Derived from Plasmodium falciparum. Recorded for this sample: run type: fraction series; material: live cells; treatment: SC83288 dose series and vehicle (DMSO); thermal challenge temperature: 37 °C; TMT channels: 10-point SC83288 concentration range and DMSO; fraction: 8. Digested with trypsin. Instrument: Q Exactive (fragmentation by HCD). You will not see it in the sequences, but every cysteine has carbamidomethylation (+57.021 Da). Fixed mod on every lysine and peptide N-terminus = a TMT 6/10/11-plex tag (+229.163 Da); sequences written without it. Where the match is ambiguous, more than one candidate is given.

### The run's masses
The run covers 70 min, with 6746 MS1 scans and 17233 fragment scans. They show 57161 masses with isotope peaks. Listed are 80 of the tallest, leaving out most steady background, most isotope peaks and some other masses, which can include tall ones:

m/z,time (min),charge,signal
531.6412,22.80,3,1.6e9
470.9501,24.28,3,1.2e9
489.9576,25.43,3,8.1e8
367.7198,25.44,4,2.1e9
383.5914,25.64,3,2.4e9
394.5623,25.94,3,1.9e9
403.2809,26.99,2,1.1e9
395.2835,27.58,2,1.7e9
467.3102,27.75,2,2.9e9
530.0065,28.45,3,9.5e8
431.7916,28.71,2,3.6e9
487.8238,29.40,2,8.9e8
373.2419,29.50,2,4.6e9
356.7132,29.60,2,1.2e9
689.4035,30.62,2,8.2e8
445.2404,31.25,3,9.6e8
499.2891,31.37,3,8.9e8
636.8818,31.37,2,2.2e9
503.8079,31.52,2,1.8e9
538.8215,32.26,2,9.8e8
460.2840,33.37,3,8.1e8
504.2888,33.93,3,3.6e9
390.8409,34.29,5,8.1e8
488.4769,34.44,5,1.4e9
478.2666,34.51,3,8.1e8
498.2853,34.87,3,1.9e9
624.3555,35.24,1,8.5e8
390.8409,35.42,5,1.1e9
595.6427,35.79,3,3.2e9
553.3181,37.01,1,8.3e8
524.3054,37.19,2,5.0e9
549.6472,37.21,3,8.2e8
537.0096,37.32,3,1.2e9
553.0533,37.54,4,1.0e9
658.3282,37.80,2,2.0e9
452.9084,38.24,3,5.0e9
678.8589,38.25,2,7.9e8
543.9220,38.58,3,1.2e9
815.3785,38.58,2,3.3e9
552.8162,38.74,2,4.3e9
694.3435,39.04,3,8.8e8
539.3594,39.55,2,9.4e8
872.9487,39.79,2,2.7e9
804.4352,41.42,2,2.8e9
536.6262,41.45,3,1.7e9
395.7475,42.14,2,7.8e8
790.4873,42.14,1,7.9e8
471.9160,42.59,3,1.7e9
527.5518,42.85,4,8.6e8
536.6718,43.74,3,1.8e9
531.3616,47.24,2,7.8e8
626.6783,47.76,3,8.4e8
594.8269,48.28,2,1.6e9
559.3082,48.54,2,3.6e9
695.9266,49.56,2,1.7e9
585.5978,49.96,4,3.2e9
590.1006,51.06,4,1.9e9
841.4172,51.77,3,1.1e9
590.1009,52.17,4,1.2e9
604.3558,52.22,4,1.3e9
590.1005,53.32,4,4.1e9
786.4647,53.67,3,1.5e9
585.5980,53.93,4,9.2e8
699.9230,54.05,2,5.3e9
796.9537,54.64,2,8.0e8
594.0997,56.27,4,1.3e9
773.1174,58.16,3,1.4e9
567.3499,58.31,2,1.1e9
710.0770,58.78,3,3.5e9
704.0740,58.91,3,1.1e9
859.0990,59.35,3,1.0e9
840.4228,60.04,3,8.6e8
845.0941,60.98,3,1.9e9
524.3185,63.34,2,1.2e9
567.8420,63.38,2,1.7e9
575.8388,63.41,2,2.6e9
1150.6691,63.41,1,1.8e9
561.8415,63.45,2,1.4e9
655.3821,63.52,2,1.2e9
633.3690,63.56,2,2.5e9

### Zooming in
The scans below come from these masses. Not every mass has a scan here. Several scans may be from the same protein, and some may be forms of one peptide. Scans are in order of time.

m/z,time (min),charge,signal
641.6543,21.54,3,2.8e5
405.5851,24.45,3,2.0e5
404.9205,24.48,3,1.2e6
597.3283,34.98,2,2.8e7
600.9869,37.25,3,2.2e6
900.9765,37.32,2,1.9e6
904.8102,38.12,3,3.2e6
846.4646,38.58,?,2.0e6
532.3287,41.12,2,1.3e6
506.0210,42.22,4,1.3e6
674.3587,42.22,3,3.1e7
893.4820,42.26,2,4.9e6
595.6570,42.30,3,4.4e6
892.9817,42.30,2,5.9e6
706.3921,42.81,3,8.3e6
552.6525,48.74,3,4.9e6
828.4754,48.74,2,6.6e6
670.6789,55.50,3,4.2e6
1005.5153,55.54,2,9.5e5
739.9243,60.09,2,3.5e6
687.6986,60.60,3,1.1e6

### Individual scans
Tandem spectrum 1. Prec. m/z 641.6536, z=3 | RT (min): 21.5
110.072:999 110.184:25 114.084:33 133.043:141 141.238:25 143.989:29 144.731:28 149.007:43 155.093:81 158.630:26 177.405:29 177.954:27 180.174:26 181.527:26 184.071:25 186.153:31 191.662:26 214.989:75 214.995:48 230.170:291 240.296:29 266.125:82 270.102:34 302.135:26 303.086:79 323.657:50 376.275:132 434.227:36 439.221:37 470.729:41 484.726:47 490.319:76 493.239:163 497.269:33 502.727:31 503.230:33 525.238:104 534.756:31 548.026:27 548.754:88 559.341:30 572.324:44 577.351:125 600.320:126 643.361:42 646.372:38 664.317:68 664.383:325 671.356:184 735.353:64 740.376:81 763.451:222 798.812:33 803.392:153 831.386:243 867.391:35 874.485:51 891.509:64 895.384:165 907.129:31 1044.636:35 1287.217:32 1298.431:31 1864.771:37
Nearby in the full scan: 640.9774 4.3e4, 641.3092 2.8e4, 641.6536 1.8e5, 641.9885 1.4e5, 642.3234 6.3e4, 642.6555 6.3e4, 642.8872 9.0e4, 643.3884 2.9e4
Rank 1: GM[+15.9949]TEACHQVSSNK (99%)
Source protein: Acyl-CoA synthetase (PF3D7_0619500, C6KT35)
Ions assigned: 110.072 = imm H, 664.383 = y4, 230.170 = cleaved tag, 831.386 = b6-CH4SO, 763.451 = y5, 671.356 = b5-CH4SO, 895.384 = b6, 133.043 = imm C(cam), 376.275 = y1, 600.320 = b4-CH4SO, 577.351 = y3, 266.125 = HQ internal, 490.319 = y2, 664.317 = b4, 891.509 = y6, 735.353 = b5, 874.485 = y6-NH3, 646.372 = y4-H2O, 434.227 = b2, 867.391 = a6, 559.341 = y3-H2O, 302.135 = TEA internal

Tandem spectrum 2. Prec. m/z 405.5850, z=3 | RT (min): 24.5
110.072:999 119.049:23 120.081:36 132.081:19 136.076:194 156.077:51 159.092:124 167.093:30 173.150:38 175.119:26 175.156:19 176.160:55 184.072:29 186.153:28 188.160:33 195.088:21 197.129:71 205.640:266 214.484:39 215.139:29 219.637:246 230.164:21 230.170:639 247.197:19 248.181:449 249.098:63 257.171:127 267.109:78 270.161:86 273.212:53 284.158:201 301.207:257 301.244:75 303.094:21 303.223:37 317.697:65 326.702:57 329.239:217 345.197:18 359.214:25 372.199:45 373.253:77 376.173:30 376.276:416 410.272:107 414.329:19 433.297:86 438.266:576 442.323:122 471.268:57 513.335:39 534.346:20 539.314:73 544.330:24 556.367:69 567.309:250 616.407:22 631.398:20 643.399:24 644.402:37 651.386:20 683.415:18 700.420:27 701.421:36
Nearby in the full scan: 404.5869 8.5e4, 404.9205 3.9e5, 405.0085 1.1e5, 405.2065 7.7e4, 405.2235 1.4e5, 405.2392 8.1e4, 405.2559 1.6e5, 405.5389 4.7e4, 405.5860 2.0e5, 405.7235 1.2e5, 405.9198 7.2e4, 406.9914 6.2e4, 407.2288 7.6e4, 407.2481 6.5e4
Rank 1: VINSGHK as its M+2 isotope (90%)
Source protein: DNA mismatch repair protein (PF3D7_0505500, Q8I447)
Ions assigned: 110.072 = imm H, 230.170 = cleaved tag, 376.276 = y1, 329.239 = b1, 257.171 = y2²⁺, 442.323 = b2, 301.244 = a1, 556.367 = b3, 513.335 = y2, 644.402 = b4 isotope, 701.421 = b5 isotope, 700.420 = b5, 643.399 = b4, 414.329 = a2

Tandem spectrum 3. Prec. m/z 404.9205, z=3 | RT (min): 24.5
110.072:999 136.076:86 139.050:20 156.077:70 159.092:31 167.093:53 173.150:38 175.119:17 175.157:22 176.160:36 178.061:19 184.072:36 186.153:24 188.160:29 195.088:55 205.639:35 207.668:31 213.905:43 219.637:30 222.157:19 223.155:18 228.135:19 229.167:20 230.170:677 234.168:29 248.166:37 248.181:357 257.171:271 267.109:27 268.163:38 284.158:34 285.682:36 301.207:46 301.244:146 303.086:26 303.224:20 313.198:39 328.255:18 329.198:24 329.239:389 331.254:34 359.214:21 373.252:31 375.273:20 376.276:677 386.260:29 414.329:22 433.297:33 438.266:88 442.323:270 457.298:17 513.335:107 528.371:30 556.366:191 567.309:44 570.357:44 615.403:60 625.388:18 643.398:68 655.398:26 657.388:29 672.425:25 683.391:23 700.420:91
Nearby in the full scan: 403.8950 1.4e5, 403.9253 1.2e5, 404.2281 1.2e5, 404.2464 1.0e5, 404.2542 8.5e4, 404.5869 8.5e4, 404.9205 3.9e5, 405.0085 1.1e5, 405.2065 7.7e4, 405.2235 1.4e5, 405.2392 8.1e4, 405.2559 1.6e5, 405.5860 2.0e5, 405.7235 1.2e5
Rank 1: VINSGHK (99%)
Source protein: DNA mismatch repair protein (PF3D7_0505500, Q8I447)
Ions assigned: 110.072 = imm H, 230.170 = cleaved tag, 376.276 = y1, 329.239 = b1, 257.171 = y2²⁺, 442.323 = b2, 556.366 = b3, 301.244 = a1, 513.335 = y2, 700.420 = b5, 643.398 = b4, 615.403 = a4, 195.088 = GH internal, 167.093 = GH-CO internal, 570.357 = y3, 285.682 = y3²⁺, 528.371 = a3, 657.388 = y4, 672.425 = a5, 329.198 = y4²⁺, 683.391 = b5-NH3, 414.329 = a2, 228.135 = IN internal, 625.388 = b4-H2O

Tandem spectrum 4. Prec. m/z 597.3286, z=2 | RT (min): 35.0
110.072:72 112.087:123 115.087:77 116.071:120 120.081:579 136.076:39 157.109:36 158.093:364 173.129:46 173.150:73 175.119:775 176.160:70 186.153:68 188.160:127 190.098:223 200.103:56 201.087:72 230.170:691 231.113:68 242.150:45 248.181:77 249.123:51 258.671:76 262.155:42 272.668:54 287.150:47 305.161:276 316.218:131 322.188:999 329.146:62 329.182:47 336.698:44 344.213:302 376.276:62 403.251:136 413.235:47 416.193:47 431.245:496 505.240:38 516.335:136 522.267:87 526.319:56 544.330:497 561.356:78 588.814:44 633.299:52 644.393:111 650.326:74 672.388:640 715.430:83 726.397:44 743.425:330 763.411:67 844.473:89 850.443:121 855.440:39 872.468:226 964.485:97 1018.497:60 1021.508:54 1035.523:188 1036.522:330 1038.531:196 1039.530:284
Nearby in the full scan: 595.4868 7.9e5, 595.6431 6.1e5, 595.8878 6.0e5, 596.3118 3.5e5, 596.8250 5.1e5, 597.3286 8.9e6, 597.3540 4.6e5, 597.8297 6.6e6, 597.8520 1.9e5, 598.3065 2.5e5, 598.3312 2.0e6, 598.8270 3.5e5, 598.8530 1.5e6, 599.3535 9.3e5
Rank 1: NSLQAEFR (99%)
Source protein: glutamine--tRNA ligase (PF3D7_1331700, Q8IE10)
Ions assigned: 322.188 = y2, 175.119 = y1, 230.170 = cleaved tag, 672.388 = b4, 120.081 = imm F, 544.330 = b3, 431.245 = b2, 158.093 = y1-NH3, 743.425 = b5, 344.213 = b1, 305.161 = y2-NH3, 872.468 = b6, 516.335 = a3, 403.251 = a2, 316.218 = a1, 112.087 = imm R-NH3, 850.443 = y7, 644.393 = a4, 844.473 = a6, 522.267 = y4, 715.430 = a5, 650.326 = y5, 201.087 = AE internal, 763.411 = y6, 329.146 = QAE internal, 526.319 = b3-H2O, 200.103 = QA internal, 633.299 = y5-NH3, 413.235 = b2-H2O, 329.182 = SLQ internal, 242.150 = LQ internal, 588.814 = precursor-NH3²⁺, 726.397 = b5-NH3, 855.440 = b6-NH3, 505.240 = y4-NH3, 157.109 = y1-H2O

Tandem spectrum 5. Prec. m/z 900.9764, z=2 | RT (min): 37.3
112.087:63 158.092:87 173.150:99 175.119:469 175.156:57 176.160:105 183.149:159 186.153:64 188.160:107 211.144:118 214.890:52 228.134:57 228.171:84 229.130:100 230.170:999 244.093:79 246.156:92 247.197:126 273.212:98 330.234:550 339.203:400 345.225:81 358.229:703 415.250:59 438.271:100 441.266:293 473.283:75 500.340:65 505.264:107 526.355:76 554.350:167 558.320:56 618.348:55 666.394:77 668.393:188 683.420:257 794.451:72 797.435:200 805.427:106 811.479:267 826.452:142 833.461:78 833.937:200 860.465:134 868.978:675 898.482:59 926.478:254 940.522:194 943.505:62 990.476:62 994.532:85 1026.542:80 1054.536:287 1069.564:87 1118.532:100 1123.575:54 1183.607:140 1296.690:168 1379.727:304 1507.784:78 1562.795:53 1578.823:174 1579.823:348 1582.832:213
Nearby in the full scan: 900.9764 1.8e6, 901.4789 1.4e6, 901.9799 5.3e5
Rank 1: QM[+15.9949]LNEEQPLQVAR (99%)
Source protein: 26S protease regulatory subunit 7, putative (PF3D7_1311500, Q8IEK3)
Ions assigned: 230.170 = cleaved tag, 358.229 = b1, 868.978 = precursor-CH4SO²⁺, 330.234 = a1, 175.119 = y1, 339.203 = QPL internal, 1379.727 = y12-CH4SO, 441.266 = b2-CH4SO, 1054.536 = b7-CH4SO, 811.479 = y7, 683.420 = y6, 926.478 = b6-CH4SO, 797.435 = b5-CH4SO, 940.522 = y8, 668.393 = b4-CH4SO, 1296.690 = y11, 554.350 = b3-CH4SO, 1183.607 = y10, 505.264 = b2, 229.130 = y2-NH3, 438.271 = PLQV internal, 1118.532 = b7, 246.156 = y2, 158.092 = y1-NH3, 1069.564 = y9, 345.225 = y3, 666.394 = y6-NH3, 473.283 = y4, 794.451 = y7-NH3, 112.087 = imm R-NH3, 990.476 = b6, 618.348 = b3

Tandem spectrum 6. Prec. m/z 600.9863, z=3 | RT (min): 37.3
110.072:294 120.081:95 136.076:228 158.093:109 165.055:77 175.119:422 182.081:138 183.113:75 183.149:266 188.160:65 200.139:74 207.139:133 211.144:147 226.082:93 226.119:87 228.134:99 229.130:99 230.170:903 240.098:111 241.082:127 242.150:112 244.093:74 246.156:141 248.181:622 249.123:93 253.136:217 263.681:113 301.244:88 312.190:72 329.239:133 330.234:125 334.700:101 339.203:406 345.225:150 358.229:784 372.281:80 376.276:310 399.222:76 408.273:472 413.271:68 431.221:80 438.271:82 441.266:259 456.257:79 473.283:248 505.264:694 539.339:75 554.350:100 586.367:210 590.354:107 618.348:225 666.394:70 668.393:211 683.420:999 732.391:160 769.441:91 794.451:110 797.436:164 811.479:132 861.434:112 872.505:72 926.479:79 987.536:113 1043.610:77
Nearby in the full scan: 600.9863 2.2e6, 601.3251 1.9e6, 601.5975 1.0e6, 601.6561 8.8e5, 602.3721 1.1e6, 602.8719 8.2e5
The same neutral mass as scan 5, in a different charge state and at about the same time. Recurring here: that scan's b2, b3, y1, y2, y3, y4, y6 and y7.
Rank 1: QM[+15.9949]LNEEQPLQVAR (99%)
Source protein: 26S protease regulatory subunit 7, putative (PF3D7_1311500, Q8IEK3)
Ions assigned: 683.420 = y6, 230.170 = cleaved tag, 358.229 = b1, 505.264 = b2, 175.119 = y1, 339.203 = QPL internal, 183.149 = PL-CO internal, 441.266 = b2-CH4SO, 473.283 = y4, 618.348 = b3, 668.393 = b4-CH4SO, 586.367 = y5, 797.436 = b5-CH4SO, 732.391 = b4, 345.225 = y3, 211.144 = PL internal, 246.156 = y2, 811.479 = y7, 330.234 = a1, 861.434 = b5, 242.150 = LQ internal, 794.451 = y7-NH3, 158.093 = y1-NH3, 590.354 = a3, 554.350 = b3-CH4SO, 228.134 = LN internal, 229.130 = y2-NH3, 226.082 = NE-H2O internal, 226.119 = QP internal, 438.271 = PLQV internal, 926.479 = b6-CH4SO, 456.257 = y4-NH3, 200.139 = LN-CO internal, 244.093 = NE internal, 666.394 = y6-NH3

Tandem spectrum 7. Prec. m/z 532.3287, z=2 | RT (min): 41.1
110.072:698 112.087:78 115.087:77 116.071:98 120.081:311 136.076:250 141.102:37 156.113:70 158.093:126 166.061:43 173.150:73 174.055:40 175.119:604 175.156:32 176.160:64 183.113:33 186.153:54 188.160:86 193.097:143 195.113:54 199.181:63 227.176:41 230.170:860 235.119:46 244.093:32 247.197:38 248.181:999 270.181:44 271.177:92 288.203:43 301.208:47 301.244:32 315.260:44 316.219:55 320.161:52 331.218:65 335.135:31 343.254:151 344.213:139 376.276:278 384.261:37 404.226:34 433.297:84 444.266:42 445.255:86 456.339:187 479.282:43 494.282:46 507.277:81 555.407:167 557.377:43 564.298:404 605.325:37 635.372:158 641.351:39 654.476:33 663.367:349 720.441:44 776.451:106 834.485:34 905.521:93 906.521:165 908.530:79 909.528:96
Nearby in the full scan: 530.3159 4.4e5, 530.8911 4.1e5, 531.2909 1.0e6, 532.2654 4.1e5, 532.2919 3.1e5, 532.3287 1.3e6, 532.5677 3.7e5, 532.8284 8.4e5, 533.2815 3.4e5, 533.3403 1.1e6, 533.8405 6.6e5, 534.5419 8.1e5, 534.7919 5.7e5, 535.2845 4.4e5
Rank 1: NYGVLLR (99%)
Source protein: 60S ribosomal protein L18a (PF3D7_1341200, Q8IDS6)
Ions assigned: 230.170 = cleaved tag, 175.119 = y1, 564.298 = b3, 663.367 = b4, 136.076 = imm Y, 635.372 = a4, 344.213 = b1, 158.093 = y1-NH3, 776.451 = b5, 271.177 = y2-NH3, 507.277 = b2, 112.087 = imm R-NH3, 316.219 = a1, 320.161 = YGV internal, 270.181 = GVL internal, 720.441 = y6, 557.377 = y5, 479.282 = a2, 288.203 = y2, 384.261 = y3-NH3

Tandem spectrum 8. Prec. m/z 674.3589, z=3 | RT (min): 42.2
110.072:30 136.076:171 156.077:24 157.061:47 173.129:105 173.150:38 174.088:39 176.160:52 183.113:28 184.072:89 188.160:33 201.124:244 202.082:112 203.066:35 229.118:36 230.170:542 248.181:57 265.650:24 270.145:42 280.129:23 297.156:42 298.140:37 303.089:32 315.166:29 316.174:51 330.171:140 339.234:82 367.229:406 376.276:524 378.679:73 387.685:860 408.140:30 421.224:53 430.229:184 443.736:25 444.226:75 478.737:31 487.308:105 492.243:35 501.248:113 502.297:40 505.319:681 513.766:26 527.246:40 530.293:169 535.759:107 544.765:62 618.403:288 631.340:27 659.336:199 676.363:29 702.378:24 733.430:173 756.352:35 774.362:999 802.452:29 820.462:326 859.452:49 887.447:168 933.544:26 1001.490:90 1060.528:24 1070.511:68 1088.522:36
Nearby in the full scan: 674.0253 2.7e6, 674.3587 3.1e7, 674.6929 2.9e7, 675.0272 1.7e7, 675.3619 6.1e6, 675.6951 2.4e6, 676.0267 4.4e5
Rank 1: HYEDINSLSDIEK (99%)
Source protein: Probable inorganic pyrophosphatase (MAL3P6.3, O77392)
Ions assigned: 774.362 = b4, 387.685 = b4²⁺, 505.319 = y2, 230.170 = cleaved tag, 376.276 = y1, 367.229 = b1, 820.462 = y5, 618.403 = y3, 201.124 = SL internal, 659.336 = b3, 733.430 = y4, 136.076 = imm Y, 530.293 = b2, 887.447 = b5, 330.171 = b3²⁺, 501.248 = b6²⁺, 202.082 = NS internal, 535.759 = b7-H2O²⁺, 173.129 = SL-CO internal, 487.308 = y2-H2O, 1001.490 = b6, 184.072 = NS-H2O internal, 339.234 = a1, 444.226 = b5²⁺, 378.679 = b4-H2O²⁺, 1070.511 = b7-H2O, 544.765 = b7²⁺, 859.452 = a5, 297.156 = INS-H2O internal, 502.297 = a2, 174.088 = NS-CO internal, 1088.522 = b7, 229.118 = DI internal, 203.066 = SD internal, 492.243 = b6-H2O²⁺, 756.352 = b4-H2O, 408.140 = YED internal, 110.072 = imm H, 802.452 = y5-H2O, 315.166 = INS internal, 183.113 = SL-H2O internal, 631.340 = a3, 933.544 = y6, 265.650 = b2²⁺, 1060.528 = a7

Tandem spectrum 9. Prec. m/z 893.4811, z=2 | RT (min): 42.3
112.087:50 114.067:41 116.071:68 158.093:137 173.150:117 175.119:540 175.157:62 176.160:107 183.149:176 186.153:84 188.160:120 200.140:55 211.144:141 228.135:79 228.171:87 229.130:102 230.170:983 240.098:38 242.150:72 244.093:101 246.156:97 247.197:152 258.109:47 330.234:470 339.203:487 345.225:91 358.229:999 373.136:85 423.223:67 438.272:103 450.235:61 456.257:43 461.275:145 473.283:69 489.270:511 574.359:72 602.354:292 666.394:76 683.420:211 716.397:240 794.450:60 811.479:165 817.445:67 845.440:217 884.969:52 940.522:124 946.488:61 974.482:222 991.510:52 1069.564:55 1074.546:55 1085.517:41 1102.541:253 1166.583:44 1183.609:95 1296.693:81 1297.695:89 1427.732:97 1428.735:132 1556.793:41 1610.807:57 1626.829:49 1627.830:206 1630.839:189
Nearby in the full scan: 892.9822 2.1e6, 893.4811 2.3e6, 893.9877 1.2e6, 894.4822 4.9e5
Rank 1: QMLNEEQPLQVAR as its M+1 isotope (99%)
Source protein: 26S protease regulatory subunit 7, putative (PF3D7_1311500, Q8IEK3)
Ions assigned: 358.229 = b1, 230.170 = cleaved tag, 175.119 = y1, 489.270 = b2, 339.203 = QPL internal, 330.234 = a1, 602.354 = b3, 1102.541 = b7, 716.397 = b4, 974.482 = b6, 845.440 = b5, 683.420 = y6, 183.149 = PL-CO internal, 811.479 = y7, 461.275 = a2, 211.144 = PL internal, 158.093 = y1-NH3, 1428.735 = y12 isotope, 940.522 = y8, 438.272 = PLQV internal, 229.130 = y2-NH3, 244.093 = NE internal, 1427.732 = y12, 246.156 = y2, 1183.609 = y10, 345.225 = y3, 1297.695 = y11 isotope, 373.136 = NEE internal, 1296.693 = y11, 228.135 = LN internal, 666.394 = y6-NH3, 574.359 = a3, 242.150 = LQ internal, 473.283 = y4, 817.445 = a5, 946.488 = a6, 794.450 = y7-NH3, 1074.546 = a7, 200.140 = LN-CO internal, 1069.564 = y9, 112.087 = imm R-NH3, 258.109 = EQ internal, 1166.583 = y10-NH3, 456.257 = y4-NH3, 1085.517 = b7-NH3, 240.098 = EQ-H2O internal

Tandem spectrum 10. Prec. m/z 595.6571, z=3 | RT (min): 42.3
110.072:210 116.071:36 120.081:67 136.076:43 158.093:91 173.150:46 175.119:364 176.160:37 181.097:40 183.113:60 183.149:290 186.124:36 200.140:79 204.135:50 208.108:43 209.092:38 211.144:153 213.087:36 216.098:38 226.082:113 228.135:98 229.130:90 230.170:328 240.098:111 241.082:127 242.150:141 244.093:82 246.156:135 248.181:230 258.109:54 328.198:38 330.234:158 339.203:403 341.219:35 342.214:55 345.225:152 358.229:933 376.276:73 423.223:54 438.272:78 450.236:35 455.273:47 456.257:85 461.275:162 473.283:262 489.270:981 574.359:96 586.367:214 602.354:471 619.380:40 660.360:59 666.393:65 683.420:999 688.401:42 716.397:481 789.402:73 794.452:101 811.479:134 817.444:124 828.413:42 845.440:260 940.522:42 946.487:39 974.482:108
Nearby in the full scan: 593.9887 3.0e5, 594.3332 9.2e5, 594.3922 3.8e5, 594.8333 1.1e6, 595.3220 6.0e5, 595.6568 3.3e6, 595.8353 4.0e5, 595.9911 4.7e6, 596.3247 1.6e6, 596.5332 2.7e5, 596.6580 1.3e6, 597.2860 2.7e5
Against scan 6, the neutral mass is about 15.99 Da lighter. The peaks in common include that scan's b1, y1, y2, y3, y4, y5, y6 and y7. Moved by the same mass: scan 6's b2 to 489.270, b3 to 602.354, b4 to 716.397, b5 to 845.440.
Rank 1: QMLNEEQPLQVAR (99%)
Source protein: 26S protease regulatory subunit 7, putative (PF3D7_1311500, Q8IEK3)
Ions assigned: 683.420 = y6, 489.270 = b2, 358.229 = b1, 716.397 = b4, 602.354 = b3, 339.203 = QPL internal, 175.119 = y1, 230.170 = cleaved tag, 183.149 = PL-CO internal, 473.283 = y4, 845.440 = b5, 586.367 = y5, 461.275 = a2, 330.234 = a1, 211.144 = PL internal, 345.225 = y3, 242.150 = LQ internal, 246.156 = y2, 811.479 = y7, 817.444 = a5, 226.082 = NE-H2O internal, 240.098 = EQ-H2O internal, 974.482 = b6, 794.452 = y7-NH3, 228.135 = LN internal, 574.359 = a3, 158.093 = y1-NH3, 229.130 = y2-NH3, 456.257 = y4-NH3, 244.093 = NE internal, 200.140 = LN-CO internal, 438.272 = PLQV internal, 666.393 = y6-NH3, 342.214 = y6²⁺, 258.109 = EQ internal, 455.273 = y4-H2O, 828.413 = b5-NH3, 688.401 = a4, 940.522 = y8, 946.487 = a6, 216.098 = NE-CO internal, 328.198 = y3-NH3, 341.219 = LQV internal

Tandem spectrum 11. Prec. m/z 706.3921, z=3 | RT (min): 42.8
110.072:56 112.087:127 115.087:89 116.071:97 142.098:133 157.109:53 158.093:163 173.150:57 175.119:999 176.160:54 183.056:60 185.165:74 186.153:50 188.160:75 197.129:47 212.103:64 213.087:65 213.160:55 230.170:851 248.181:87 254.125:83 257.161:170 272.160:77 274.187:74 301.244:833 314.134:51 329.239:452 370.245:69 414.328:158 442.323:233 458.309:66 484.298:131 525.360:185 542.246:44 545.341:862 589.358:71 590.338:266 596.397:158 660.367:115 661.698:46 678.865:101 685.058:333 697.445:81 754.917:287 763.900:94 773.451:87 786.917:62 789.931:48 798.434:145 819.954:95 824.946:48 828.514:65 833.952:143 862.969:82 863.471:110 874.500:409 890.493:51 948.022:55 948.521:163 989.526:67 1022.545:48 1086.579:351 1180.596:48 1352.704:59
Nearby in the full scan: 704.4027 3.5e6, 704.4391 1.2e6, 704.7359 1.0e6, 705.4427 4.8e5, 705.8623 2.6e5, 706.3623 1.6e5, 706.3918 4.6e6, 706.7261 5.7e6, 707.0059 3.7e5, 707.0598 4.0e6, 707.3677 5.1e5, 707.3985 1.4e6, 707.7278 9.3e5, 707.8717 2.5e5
Rank 1: VLM[+15.9949]ATNRPDTLDSALVR (99%)
Source protein: 26S protease regulatory subunit 7, putative (PF3D7_1311500, Q8IEK3)
Ions assigned: 175.119 = y1, 545.341 = y5, 230.170 = cleaved tag, 301.244 = a1, 329.239 = b1, 874.500 = y8, 1086.579 = y10, 685.058 = precursor-CH4SO³⁺, 442.323 = b2, 525.360 = b3-CH4SO, 257.161 = y2-NH3, 158.093 = y1-NH3, 596.397 = b4-CH4SO, 414.328 = a2, 112.087 = imm R-NH3, 660.367 = y6, 678.865 = y12²⁺, 773.451 = y7, 697.445 = b5-CH4SO, 272.160 = SAL internal, 274.187 = y2, 185.165 = LV-CO internal, 589.358 = b3, 370.245 = y3-NH3, 989.526 = y9, 458.309 = y4, 213.087 = PD internal, 786.917 = b12²⁺, 213.160 = LV internal, 157.109 = y1-H2O, 314.134 = PDT internal, 542.246 = PDTLD internal

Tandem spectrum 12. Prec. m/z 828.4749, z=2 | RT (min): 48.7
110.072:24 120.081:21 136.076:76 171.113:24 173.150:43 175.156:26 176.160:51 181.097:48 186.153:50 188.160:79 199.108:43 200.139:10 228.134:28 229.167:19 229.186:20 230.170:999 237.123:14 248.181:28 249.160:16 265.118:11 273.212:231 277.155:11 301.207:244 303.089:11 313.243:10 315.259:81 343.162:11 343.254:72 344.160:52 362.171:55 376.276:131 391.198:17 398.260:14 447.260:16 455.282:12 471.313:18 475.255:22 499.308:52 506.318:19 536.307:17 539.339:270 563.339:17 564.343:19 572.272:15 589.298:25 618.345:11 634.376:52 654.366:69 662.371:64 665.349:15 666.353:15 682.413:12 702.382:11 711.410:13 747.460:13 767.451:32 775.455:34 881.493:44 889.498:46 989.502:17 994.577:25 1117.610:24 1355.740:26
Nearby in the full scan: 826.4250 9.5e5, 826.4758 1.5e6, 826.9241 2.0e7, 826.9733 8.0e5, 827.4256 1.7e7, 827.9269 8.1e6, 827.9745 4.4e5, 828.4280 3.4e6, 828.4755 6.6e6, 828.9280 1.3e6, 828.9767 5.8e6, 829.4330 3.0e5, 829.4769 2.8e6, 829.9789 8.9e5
Rank 1: APTYLNIDYK (99%)
Source protein: Acyl-CoA synthetase (PF3D7_0619500, C6KT35)
Ions assigned: 230.170 = cleaved tag, 539.339 = y2, 301.207 = b1, 273.212 = a1, 376.276 = y1, 136.076 = imm Y, 654.366 = y3, 662.371 = b4, 362.171 = PTY internal, 634.376 = a4, 344.160 = PTY-H2O internal, 499.308 = b3, 889.498 = b6, 881.493 = y5, 775.455 = b5, 767.451 = y4, 1355.740 = y9, 589.298 = PTYLN internal, 994.577 = y6, 1117.610 = b8, 475.255 = PTYL internal, 471.313 = a3, 391.198 = YLN internal, 398.260 = b2, 747.460 = a5, 343.162 = NID internal, 702.382 = PTYLNI internal

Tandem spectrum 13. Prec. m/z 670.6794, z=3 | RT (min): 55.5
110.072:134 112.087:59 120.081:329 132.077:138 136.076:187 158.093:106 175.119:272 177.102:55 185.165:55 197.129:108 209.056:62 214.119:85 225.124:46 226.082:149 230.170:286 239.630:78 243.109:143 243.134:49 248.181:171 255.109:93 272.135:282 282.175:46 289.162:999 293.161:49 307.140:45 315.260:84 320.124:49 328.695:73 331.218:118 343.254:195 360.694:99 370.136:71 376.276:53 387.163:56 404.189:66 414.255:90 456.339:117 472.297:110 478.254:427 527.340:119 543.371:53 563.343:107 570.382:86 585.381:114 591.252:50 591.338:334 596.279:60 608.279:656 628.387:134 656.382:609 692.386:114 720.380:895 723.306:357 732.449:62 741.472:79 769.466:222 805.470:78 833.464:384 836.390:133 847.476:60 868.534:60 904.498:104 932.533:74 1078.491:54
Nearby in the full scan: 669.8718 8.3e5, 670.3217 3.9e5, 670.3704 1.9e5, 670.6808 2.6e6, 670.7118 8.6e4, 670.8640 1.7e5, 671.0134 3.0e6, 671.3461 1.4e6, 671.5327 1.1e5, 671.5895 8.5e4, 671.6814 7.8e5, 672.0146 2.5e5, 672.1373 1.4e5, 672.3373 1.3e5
Rank 1: TM[+15.9949]LEIVNQLDGFDNR (99%)
Source protein: 26S protease regulatory subunit 7, putative (PF3D7_1311500, Q8IEK3)
Ions assigned: 289.162 = y2, 720.380 = b4, 608.279 = y5, 656.382 = b4-CH4SO, 478.254 = b2, 833.464 = b5, 723.306 = y6, 591.338 = b3, 120.081 = imm F, 230.170 = cleaved tag, 272.135 = y2-NH3, 175.119 = y1, 769.466 = b5-CH4SO, 243.109 = NQ internal, 836.390 = y7, 527.340 = b3-CH4SO, 331.218 = b1, 692.386 = a4, 563.343 = a3, 158.093 = y1-NH3, 414.255 = b2-CH4SO, 214.119 = VN internal, 805.470 = a5, 932.533 = b6, 404.189 = y3, 868.534 = b6-CH4SO, 112.087 = imm R-NH3, 387.163 = y3-NH3, 1078.491 = y9, 591.252 = y5-NH3, 320.124 = DGF internal, 243.134 = LE internal, 225.124 = LE-H2O internal

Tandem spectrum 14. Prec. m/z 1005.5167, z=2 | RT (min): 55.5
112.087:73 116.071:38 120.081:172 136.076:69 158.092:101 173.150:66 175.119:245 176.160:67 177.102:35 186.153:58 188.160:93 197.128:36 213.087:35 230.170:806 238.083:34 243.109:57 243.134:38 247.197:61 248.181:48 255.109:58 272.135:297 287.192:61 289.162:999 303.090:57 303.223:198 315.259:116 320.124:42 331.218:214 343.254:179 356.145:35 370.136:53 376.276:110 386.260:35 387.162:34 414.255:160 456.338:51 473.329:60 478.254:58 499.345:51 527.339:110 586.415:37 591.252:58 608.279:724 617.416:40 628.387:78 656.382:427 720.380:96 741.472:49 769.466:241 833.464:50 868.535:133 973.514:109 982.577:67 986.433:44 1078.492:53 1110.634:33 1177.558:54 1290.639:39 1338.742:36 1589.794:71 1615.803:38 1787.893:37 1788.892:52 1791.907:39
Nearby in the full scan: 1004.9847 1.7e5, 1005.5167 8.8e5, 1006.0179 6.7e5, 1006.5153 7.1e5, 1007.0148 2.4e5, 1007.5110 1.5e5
The same neutral mass as scan 13, at another charge and at about the same time. Recurring here: that scan's b1, b2, b4, b5, y1, y2, y5 and y9.
Rank 1: TM[+15.9949]LEIVNQLDGFDNR (99%)
Source protein: 26S protease regulatory subunit 7, putative (PF3D7_1311500, Q8IEK3)
Ions assigned: 289.162 = y2, 230.170 = cleaved tag, 608.279 = y5, 656.382 = b4-CH4SO, 272.135 = y2-NH3, 175.119 = y1, 769.466 = b5-CH4SO, 331.218 = b1, 303.223 = a1, 120.081 = imm F, 414.255 = b2-CH4SO, 868.535 = b6-CH4SO, 527.339 = b3-CH4SO, 973.514 = precursor-CH4SO²⁺, 158.092 = y1-NH3, 720.380 = b4, 112.087 = imm R-NH3, 982.577 = b7-CH4SO, 591.252 = y5-NH3, 478.254 = b2, 243.109 = NQ internal, 1177.558 = y10, 1078.492 = y9, 833.464 = b5, 320.124 = DGF internal, 1290.639 = y11, 1615.803 = y14-CH4SO, 243.134 = LE internal, 1338.742 = b10-CH4SO, 387.162 = y3-NH3, 1110.634 = b8-CH4SO

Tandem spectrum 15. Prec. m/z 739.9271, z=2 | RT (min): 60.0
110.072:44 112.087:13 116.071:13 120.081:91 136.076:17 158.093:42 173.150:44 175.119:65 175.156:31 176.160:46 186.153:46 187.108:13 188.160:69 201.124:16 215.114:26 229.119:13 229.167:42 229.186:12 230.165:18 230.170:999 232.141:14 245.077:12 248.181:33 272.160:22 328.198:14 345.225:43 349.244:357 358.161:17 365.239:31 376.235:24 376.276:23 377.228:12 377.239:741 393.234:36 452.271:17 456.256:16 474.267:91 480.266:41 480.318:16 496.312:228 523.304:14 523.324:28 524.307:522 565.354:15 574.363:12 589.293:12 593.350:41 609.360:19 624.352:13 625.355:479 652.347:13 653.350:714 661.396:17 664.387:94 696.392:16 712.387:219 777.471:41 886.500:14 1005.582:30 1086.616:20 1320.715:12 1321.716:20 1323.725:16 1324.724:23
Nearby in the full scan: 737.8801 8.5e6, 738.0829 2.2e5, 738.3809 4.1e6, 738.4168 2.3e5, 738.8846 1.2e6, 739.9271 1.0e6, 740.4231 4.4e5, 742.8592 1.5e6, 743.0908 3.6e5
Rank 1: YSLAILDELGR (90%)
Source protein: DNA mismatch repair protein (PF3D7_0505500, Q8I447)
Ions assigned: 230.170 = cleaved tag, 664.387 = b4, 474.267 = y4, 175.119 = y1, 345.225 = y3, 158.093 = y1-NH3, 777.471 = b5, 593.350 = b3, 480.266 = b2, 393.234 = b1, 365.239 = a1, 1005.582 = b7, 215.114 = y2-NH3, 1086.616 = y10, 136.076 = imm Y, 452.271 = a2, 456.256 = y4-H2O, 565.354 = a3, 328.198 = y3-NH3, 232.141 = y2, 886.500 = y8, 112.087 = imm R-NH3, 589.293 = y5

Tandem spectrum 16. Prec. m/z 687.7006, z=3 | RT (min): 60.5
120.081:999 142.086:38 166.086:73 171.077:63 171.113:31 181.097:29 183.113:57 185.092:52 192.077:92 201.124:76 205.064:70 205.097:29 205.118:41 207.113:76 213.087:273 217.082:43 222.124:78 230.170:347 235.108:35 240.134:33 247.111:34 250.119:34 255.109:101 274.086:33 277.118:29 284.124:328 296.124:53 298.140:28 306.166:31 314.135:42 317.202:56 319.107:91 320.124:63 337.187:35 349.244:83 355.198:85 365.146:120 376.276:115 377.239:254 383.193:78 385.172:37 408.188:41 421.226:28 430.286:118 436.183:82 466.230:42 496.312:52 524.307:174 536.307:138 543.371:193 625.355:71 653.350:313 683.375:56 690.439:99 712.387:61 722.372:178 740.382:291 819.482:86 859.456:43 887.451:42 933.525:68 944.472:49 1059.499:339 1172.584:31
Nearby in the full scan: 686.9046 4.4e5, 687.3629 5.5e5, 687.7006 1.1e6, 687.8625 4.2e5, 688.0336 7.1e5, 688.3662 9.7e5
Rank 1: SLLFENVTDEFCK as its M+1 isotope (99%)
Source protein: DNA mismatch repair protein (PF3D7_0505500, Q8I447)
Ions assigned: 120.081 = imm F, 230.170 = cleaved tag, 543.371 = b3, 536.307 = y2, 430.286 = b2, 376.276 = y1, 690.439 = b4, 819.482 = b5, 933.525 = b6, 683.375 = y3, 317.202 = b1

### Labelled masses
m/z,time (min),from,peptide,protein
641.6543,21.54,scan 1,GM[+15.9949]TEACHQVSSNK,Acyl-CoA synthetase (C6KT35)
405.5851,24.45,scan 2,VINSGHK as its M+2 isotope,DNA mismatch repair protein (Q8I447)
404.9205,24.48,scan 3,VINSGHK,DNA mismatch repair protein (Q8I447)
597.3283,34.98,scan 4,NSLQAEFR,glutamine--tRNA ligase (Q8IE10)
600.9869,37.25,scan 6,QM[+15.9949]LNEEQPLQVAR,"26S protease regulatory subunit 7, putative (Q8IEK3)"
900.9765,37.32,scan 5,QM[+15.9949]LNEEQPLQVAR,"26S protease regulatory subunit 7, putative (Q8IEK3)"
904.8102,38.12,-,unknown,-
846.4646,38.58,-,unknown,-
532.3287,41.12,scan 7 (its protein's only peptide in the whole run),NYGVLLR,60S ribosomal protein L18a (Q8IDS6) (rests on one peptide)
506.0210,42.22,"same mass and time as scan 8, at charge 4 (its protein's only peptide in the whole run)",HYEDINSLSDIEK,MAL3P6.3 (rests on one peptide)
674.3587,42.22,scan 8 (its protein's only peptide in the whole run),HYEDINSLSDIEK,MAL3P6.3 (rests on one peptide)
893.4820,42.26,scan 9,QMLNEEQPLQVAR as its M+1 isotope,"26S protease regulatory subunit 7, putative (Q8IEK3)"
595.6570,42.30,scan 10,QMLNEEQPLQVAR,"26S protease regulatory subunit 7, putative (Q8IEK3)"
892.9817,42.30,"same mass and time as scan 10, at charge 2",QMLNEEQPLQVAR,"26S protease regulatory subunit 7, putative (Q8IEK3)"
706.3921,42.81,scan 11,VLM[+15.9949]ATNRPDTLDSALVR,"26S protease regulatory subunit 7, putative (Q8IEK3)"
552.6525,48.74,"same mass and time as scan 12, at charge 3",APTYLNIDYK,Acyl-CoA synthetase (C6KT35)
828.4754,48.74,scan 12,APTYLNIDYK,Acyl-CoA synthetase (C6KT35)
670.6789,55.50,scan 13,TM[+15.9949]LEIVNQLDGFDNR,"26S protease regulatory subunit 7, putative (Q8IEK3)"
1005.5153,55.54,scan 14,TM[+15.9949]LEIVNQLDGFDNR,"26S protease regulatory subunit 7, putative (Q8IEK3)"
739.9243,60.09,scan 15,YSLAILDELGR,DNA mismatch repair protein (Q8I447)
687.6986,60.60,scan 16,SLLFENVTDEFCK as its M+1 isotope,DNA mismatch repair protein (Q8I447)

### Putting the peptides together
- Scans 1 and 12: 2 peptides of Acyl-CoA synthetase (PF3D7_0619500, C6KT35). These scans cover residues 373-385 and 821-830 of its 1392 residues.
- Scans 2, 3, 15 and 16: 3 peptides of DNA mismatch repair protein (PF3D7_0505500, Q8I447). These scans cover residues 473-479, 1198-1208 and 1306-1318 of its 1350 residues.
- Scans 5, 6, 9, 10, 11, 13 and 14: 3 peptides of 26S protease regulatory subunit 7, putative (PF3D7_1311500, Q8IEK3). These scans cover residues 72-84, 285-299 and 304-320 of its 420 residues.